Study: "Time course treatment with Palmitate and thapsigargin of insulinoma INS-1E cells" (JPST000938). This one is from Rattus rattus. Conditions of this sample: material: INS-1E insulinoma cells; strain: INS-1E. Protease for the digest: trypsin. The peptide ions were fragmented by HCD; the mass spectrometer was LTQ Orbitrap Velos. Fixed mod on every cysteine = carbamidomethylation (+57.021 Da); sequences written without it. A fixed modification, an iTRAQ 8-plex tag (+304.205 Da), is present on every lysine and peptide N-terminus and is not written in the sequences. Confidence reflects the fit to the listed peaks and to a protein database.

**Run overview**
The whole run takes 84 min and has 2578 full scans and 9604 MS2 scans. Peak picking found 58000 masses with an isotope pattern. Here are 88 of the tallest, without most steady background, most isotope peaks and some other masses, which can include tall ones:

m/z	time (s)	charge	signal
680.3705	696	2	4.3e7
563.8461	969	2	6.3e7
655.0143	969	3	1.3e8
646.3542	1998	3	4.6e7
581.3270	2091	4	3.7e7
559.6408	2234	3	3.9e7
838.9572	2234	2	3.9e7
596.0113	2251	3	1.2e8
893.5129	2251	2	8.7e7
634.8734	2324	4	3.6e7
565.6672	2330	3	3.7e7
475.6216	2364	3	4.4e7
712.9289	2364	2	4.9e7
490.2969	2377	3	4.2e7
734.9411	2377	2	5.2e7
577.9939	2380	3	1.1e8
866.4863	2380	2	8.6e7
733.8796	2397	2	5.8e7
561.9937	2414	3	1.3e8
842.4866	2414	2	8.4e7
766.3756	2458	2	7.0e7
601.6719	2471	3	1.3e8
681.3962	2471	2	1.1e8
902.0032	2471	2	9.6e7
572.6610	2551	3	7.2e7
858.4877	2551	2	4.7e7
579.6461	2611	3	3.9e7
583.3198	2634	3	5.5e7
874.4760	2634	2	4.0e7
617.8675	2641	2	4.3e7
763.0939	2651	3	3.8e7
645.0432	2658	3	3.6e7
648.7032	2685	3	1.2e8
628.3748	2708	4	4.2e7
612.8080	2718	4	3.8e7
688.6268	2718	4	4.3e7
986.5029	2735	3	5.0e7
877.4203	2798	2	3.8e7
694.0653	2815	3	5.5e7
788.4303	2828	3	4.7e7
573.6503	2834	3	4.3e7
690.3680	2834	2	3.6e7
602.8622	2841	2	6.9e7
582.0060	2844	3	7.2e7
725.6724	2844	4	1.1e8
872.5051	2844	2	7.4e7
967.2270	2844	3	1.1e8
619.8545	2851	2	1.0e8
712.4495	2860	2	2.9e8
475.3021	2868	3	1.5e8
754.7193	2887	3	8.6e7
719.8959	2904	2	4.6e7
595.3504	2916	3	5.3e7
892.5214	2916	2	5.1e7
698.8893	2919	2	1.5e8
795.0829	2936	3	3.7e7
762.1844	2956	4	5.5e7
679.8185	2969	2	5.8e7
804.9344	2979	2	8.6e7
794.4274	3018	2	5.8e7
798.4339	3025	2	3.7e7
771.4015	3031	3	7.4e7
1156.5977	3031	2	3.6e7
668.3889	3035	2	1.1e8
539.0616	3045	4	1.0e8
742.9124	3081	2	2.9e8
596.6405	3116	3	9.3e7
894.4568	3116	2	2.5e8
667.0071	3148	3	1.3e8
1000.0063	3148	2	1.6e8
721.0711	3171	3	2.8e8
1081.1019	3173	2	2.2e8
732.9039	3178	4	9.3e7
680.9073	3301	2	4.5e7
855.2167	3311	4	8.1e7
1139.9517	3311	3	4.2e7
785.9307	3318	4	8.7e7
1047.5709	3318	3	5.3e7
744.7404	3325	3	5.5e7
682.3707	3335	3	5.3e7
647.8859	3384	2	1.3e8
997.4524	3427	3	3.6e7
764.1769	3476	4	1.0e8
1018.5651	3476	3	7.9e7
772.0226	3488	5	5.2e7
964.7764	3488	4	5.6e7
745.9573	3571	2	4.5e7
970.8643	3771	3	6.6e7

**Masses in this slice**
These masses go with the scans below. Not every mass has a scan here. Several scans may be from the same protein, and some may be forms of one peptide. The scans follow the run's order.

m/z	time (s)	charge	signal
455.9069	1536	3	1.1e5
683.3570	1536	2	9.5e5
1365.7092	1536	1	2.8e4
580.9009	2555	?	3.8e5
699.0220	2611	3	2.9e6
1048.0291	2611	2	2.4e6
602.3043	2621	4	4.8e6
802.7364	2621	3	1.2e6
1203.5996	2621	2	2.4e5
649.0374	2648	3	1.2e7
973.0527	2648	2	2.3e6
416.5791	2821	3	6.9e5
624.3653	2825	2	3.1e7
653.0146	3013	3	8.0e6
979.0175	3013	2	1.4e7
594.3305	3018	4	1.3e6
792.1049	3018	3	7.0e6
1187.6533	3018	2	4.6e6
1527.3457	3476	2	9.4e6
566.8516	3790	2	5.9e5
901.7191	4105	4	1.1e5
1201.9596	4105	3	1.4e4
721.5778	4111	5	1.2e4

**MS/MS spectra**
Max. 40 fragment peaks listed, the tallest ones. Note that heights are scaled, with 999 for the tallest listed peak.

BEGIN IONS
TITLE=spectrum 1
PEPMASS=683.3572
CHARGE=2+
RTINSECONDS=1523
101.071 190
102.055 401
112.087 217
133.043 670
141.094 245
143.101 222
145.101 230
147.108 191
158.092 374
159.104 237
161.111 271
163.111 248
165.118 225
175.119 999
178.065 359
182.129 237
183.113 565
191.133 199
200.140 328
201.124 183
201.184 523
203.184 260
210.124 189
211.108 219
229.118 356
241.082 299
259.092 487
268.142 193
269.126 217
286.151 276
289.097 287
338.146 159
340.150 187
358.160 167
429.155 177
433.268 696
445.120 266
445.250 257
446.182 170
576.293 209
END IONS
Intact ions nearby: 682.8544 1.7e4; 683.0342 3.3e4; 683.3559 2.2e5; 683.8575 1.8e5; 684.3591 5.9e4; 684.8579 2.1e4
Sequences that fit:
1. QVEELCQR, probability 0.90
Protein: E3 ubiquitin-protein ligase BRE1B (Rnf40, Q8CJB9, Rattus norvegicus)
Marked peaks:
mz,ion
101.07,imm(Q)
102.06,imm(E)
112.09,imm(R-NH3)
133.04,imm(C(cam))
158.09,y1-NH3+
175.12,y1+
286.15,y2-NH3+
340.15,internal VEE-H2O
358.16,internal VEE
433.27,b1+
446.18,y3-NH3+
576.29,y4+

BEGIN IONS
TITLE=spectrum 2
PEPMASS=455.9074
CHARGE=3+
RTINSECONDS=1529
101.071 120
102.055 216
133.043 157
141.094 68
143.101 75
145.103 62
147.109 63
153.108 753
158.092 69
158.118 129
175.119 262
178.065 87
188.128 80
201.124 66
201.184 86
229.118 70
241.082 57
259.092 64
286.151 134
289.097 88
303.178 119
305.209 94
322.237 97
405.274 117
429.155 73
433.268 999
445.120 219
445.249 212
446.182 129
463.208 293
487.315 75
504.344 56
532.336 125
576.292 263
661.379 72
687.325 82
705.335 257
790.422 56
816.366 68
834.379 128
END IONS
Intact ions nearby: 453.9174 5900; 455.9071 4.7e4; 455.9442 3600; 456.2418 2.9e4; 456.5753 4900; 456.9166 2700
The same neutral mass as scan 1, in a different charge state and at about the same time. Shared peaks include that scan's b1+, y1+ and y4+.
Sequences that fit:
1. QVEELCQR, probability 0.99
Protein: E3 ubiquitin-protein ligase BRE1B (Rnf40, Q8CJB9, Rattus norvegicus)
Marked peaks:
mz,ion
101.07,imm(Q)
102.06,imm(E)
133.04,imm(C(cam))
158.09,y1-NH3+
175.12,y1+
201.12,internal VE-CO
229.12,internal VE
241.08,internal EE-H2O
259.09,internal EE
286.15,y2-NH3+
289.10,internal CQ
303.18,y2+
305.21,tag ion
405.27,a1+
433.27,b1+
446.18,y3-NH3+
463.21,y3+
504.34,a2+
532.34,b2+
576.29,y4+
661.38,b3+
687.33,y5-H2O+
705.34,y5+
790.42,b4+
816.37,y6-H2O+
834.38,y6+

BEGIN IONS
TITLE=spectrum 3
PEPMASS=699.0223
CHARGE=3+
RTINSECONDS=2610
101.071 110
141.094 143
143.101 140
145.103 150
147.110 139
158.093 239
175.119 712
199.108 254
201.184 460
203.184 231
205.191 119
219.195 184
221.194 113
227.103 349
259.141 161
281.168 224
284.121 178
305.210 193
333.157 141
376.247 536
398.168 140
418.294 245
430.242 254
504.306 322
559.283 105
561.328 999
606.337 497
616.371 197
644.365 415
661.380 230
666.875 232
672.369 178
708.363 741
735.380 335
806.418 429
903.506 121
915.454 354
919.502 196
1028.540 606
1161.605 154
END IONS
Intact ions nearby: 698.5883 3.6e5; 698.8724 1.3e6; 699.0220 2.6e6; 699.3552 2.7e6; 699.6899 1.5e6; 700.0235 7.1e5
Sequences that fit:
1. AQGM[+15.9949]PEGGGALAEGFQVR, probability 0.99
Protein: Mitofusin-2 (Mfn2, Q8R500, Rattus norvegicus)
Marked peaks:
mz,ion
101.07,imm(Q)
158.09,y1-NH3+
175.12,y1+
199.11,internal PE-CO
227.10,internal PE
284.12,internal PEG
305.21,tag ion
333.16,internal GFQ
376.25,b1+
398.17,internal PEGGG
504.31,b2+
561.33,b3+
606.34,y5+
644.37,b4-CH4SO+
708.36,b4+
735.38,y6+
806.42,y7+
919.50,y8+
1161.61,y12+

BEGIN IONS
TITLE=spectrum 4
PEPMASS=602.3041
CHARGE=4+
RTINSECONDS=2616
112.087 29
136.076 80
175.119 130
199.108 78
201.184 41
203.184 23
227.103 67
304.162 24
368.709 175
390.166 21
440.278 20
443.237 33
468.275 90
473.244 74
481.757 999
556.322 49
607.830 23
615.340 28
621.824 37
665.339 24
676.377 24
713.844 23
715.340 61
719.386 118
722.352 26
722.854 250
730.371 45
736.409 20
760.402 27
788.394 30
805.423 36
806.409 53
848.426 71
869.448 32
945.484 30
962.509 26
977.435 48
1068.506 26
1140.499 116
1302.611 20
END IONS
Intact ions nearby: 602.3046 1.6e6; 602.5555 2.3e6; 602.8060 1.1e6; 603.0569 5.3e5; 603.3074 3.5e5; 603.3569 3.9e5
Sequences that fit:
1. YFDRINESDPEYLRER, probability 0.99
Protein: Gamma-adducin (Add3, Q62847, Rattus norvegicus)
Marked peaks:
mz,ion
112.09,imm(R-NH3)
136.08,imm(Y)
175.12,y1+
199.11,internal PE-CO
227.10,internal PE
304.16,y2+
368.71,y5++
390.17,internal PEY
440.28,a1+
443.24,y3-NH3+
468.28,b1+
473.24,y7-NH3++
481.76,y7++
556.32,y4-NH3+
615.34,b2+
621.82,b7++
665.34,b8++
713.84,b9-H2O++
719.39,y5-NH3+
722.85,b9++
730.37,b3+
736.41,y5+
788.39,internal PEYLRE
848.43,y6-NH3+
869.45,b4-NH3+
945.48,y7-NH3+
962.51,y7+

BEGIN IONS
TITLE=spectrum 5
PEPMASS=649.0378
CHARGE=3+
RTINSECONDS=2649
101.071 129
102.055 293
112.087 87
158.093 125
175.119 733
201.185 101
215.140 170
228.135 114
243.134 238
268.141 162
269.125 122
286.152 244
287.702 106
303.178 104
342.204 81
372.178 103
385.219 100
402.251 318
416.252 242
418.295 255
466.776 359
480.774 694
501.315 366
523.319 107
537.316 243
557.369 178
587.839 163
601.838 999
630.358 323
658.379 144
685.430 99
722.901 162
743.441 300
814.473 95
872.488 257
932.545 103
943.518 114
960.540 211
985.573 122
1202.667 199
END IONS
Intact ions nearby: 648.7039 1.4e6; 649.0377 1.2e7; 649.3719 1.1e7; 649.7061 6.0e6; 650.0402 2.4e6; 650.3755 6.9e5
Sequences that fit:
1. IRQEEIEIEVVQR, probability 0.99
Protein: Flotillin-2 (Flot2, Q9Z2S9, Rattus norvegicus)
Marked peaks:
mz,ion
101.07,imm(Q)
102.06,imm(E)
112.09,imm(R-NH3)
158.09,y1-NH3+
175.12,y1+
215.14,internal EI-CO
228.14,internal VQ
243.13,internal EI
286.15,y2-NH3+
287.70,b2++
303.18,y2+
342.20,internal IEV
372.18,internal EEI
385.22,y3-NH3+
402.25,y3+
416.25,b4++
418.30,b1+
480.77,b5++
501.32,y4+
537.32,b6++
557.37,b2-NH3+
601.84,b7++
630.36,y5+
658.38,b8++
685.43,b3-NH3+
722.90,b9++
743.44,y6+
814.47,b4-NH3+
872.49,y7+
932.55,a5+
943.52,b5-NH3+
960.54,b5+
985.57,y8+
1202.67,b7+

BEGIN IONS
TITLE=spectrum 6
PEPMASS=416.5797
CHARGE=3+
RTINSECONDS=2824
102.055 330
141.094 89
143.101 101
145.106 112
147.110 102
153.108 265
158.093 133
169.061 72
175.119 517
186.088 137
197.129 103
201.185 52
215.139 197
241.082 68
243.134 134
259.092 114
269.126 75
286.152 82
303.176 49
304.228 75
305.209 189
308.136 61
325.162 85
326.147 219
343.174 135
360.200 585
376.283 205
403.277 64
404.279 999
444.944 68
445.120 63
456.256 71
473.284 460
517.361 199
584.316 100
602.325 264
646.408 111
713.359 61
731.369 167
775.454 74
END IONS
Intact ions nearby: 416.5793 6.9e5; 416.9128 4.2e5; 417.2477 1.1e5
Sequences that fit:
1. VLEELGQR, probability 0.99
Protein: Heat shock protein 105 kDa (Hsph1, Q66HA8, Rattus norvegicus)
Marked peaks:
mz,ion
102.06,imm(E)
158.09,y1-NH3+
175.12,y1+
186.09,internal GQ
215.14,internal LE-CO
241.08,internal EE-H2O
243.13,internal LE
259.09,internal EE
286.15,y2-NH3+
303.18,y2+
305.21,tag ion
343.17,y3-NH3+
360.20,y3+
376.28,a1+
404.28,b1+
456.26,y4-NH3+
473.28,y4+
517.36,b2+
584.32,y5-H2O+
602.33,y5+
646.41,b3+
713.36,y6-H2O+
731.37,y6+
775.45,b4+

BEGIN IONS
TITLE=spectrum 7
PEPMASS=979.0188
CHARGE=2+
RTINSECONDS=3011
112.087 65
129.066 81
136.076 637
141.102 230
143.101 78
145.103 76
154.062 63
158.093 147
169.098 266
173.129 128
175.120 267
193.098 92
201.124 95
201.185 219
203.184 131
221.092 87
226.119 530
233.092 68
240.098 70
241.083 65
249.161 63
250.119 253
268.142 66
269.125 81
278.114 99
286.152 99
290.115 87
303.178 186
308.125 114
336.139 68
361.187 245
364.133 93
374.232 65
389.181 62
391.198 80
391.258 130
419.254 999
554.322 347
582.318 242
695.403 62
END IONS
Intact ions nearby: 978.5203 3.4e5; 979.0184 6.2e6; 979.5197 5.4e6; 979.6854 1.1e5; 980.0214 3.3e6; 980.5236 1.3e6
Sequences that fit:
1. NYLLPAGYSLEEQR, probability 0.90
Protein: TP53-binding protein 1 (Tp53bp1, F1M842, Rattus norvegicus)
Marked peaks:
mz,ion
112.09,imm(R-NH3)
129.07,internal AG
136.08,imm(Y)
141.10,internal PA-CO
158.09,y1-NH3+
169.10,internal PA
173.13,internal SL-CO
175.12,y1+
193.10,internal GY-CO
201.12,internal SL
221.09,internal GY
226.12,internal PAG
286.15,y2-NH3+
290.12,internal GYS-H2O
303.18,y2+
308.13,internal GYS
389.18,internal PAGY
391.26,a1+
419.25,b1+
554.32,a2+
582.32,b2+
695.40,b3+

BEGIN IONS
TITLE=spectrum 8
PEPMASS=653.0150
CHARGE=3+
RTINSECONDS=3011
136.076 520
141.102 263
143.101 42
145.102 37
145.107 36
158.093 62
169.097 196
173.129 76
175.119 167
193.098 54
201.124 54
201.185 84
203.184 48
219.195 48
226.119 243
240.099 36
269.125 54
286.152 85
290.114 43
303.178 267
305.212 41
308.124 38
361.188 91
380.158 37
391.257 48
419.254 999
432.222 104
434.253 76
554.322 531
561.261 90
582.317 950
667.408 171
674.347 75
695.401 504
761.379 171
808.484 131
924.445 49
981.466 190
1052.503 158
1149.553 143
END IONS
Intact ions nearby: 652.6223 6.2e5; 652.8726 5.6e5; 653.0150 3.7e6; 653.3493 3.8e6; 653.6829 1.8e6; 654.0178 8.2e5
Same neutral mass as scan 7, in a different charge state and at about the same time. Recurring here: that scan's b1+, b2+, b3+, y1+ and y2+.
Sequences that fit:
1. NYLLPAGYSLEEQR, probability 0.99
Protein: TP53-binding protein 1 (Tp53bp1, F1M842, Rattus norvegicus)
Marked peaks:
mz,ion
136.08,imm(Y)
141.10,internal PA-CO
158.09,y1-NH3+
169.10,internal PA
173.13,internal SL-CO
175.12,y1+
201.12,internal SL
226.12,internal PAG
286.15,y2-NH3+
290.11,internal GYS-H2O
303.18,y2+
305.21,tag ion
308.12,internal GYS
391.26,a1+
419.25,b1+
432.22,y3+
554.32,a2+
561.26,y4+
582.32,b2+
667.41,a3+
674.35,y5+
695.40,b3+
761.38,y6+
808.48,b4+
924.45,y7+
981.47,y8+
1052.50,y9+
1149.55,y10+

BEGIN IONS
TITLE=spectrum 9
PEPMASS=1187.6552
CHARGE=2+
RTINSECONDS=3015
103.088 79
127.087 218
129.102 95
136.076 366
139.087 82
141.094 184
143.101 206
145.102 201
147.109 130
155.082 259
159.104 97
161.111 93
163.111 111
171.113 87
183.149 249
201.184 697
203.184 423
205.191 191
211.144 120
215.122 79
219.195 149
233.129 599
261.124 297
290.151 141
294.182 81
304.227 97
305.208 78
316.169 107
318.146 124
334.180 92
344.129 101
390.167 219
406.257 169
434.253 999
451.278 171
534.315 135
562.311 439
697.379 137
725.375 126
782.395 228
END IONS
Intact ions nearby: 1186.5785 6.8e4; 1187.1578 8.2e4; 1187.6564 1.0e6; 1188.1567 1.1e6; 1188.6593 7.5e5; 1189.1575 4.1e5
Sequences that fit:
1. EQYGLGPYEAVTPLTK, probability 0.90
Protein: TP53-binding protein 1 (Tp53bp1, F1M842, Rattus norvegicus)
Marked peaks:
mz,ion
136.08,imm(Y)
305.21,tag ion
318.15,internal GPY
334.18,internal YGL
390.17,internal PYE
406.26,a1+
434.25,b1+
534.32,a2+
562.31,b2+
697.38,a3+
725.38,b3+
782.40,b4+

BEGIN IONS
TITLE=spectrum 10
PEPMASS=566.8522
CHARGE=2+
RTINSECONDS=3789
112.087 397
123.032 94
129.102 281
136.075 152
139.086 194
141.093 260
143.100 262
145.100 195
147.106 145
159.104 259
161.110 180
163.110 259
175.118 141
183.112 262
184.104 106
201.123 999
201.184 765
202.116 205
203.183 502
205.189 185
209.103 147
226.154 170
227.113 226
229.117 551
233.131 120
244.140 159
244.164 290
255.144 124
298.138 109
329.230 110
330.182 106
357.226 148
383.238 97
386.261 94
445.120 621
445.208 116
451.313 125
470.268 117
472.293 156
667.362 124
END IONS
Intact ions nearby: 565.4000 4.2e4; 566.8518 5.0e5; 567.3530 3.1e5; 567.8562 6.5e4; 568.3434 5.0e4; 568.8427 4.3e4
Sequences that fit: no peptide assigned

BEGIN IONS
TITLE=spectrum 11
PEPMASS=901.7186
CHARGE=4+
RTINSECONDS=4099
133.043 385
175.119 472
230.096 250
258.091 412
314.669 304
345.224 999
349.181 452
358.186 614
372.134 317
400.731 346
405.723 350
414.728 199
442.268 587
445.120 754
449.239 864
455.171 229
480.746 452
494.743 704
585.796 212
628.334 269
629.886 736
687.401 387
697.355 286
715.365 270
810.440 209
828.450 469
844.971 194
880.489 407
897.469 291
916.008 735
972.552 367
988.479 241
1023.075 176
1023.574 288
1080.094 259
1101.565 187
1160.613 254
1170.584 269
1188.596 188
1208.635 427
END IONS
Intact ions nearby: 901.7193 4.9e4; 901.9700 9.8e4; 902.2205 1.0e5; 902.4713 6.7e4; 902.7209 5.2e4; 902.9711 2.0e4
Sequences that fit:
1. HGESICLSPCNTLAAVTDDFGRVILLDVAR, probability 0.99
Protein: Rab3 GTPase-activating protein non-catalytic subunit (Rab3gap2, Q5U1Z0, Rattus norvegicus)
Marked peaks:
mz,ion
133.04,imm(C(cam))
175.12,y1+
230.10,internal PC-CO
258.09,internal PC
314.67,b3++
345.22,y3+
349.18,b4-H2O++
358.19,b4++
372.13,internal PCN
405.72,b5-H2O++
414.73,b5++
442.27,b1+
494.74,b6++
585.80,b8-H2O++
628.33,b3+
629.89,y11++
687.40,y12++
697.36,b4-H2O+
715.37,b4+
810.44,b5-H2O+
828.45,b5+
844.97,y15++
880.49,y16++
897.47,prec-NH3++++
916.01,y17++
972.55,y18++
988.48,b6+
1023.08,y19++
1023.57,y19++ isotope
1080.09,y20++
1101.57,b7+
1160.61,a8+
1170.58,b8-H2O+
1188.60,b8+
1208.64,y22++

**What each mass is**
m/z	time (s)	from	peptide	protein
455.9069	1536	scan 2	QVEELCQR	Rnf40
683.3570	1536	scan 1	QVEELCQR	Rnf40
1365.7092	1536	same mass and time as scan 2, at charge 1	QVEELCQR	Rnf40
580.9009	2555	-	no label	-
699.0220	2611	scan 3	AQGM[+15.9949]PEGGGALAEGFQVR	Mfn2
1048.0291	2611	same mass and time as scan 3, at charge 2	AQGM[+15.9949]PEGGGALAEGFQVR	Mfn2
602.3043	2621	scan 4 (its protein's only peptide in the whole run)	YFDRINESDPEYLRER	Add3 (rests on one peptide)
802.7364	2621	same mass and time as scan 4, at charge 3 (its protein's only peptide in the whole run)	YFDRINESDPEYLRER	Add3 (rests on one peptide)
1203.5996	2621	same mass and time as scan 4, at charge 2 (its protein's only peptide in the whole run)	YFDRINESDPEYLRER	Add3 (rests on one peptide)
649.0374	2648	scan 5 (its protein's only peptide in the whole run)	IRQEEIEIEVVQR	Flot2 (rests on one peptide)
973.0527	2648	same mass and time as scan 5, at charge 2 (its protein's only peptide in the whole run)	IRQEEIEIEVVQR	Flot2 (rests on one peptide)
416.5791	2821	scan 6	VLEELGQR	Hsph1
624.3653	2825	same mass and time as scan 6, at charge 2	VLEELGQR	Hsph1
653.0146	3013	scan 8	NYLLPAGYSLEEQR	Tp53bp1
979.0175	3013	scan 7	NYLLPAGYSLEEQR	Tp53bp1
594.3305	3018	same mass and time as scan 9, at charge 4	EQYGLGPYEAVTPLTK	Tp53bp1
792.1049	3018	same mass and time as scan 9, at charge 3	EQYGLGPYEAVTPLTK	Tp53bp1
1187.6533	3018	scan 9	EQYGLGPYEAVTPLTK	Tp53bp1
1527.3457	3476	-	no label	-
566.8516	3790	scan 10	no label	-
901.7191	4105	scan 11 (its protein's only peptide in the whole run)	HGESICLSPCNTLAAVTDDFGRVILLDVAR	Rab3gap2 (rests on one peptide)
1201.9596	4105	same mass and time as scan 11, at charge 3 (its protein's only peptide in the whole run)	HGESICLSPCNTLAAVTDDFGRVILLDVAR	Rab3gap2 (rests on one peptide)
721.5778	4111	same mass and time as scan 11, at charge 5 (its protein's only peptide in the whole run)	HGESICLSPCNTLAAVTDDFGRVILLDVAR	Rab3gap2 (rests on one peptide)

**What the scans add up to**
- Scans 7, 8 and 9: 2 peptides of TP53-binding protein 1 (Tp53bp1, F1M842, Rattus norvegicus). These scans cover residues 1598-1613 and 1845-1858 of its 1972 residues.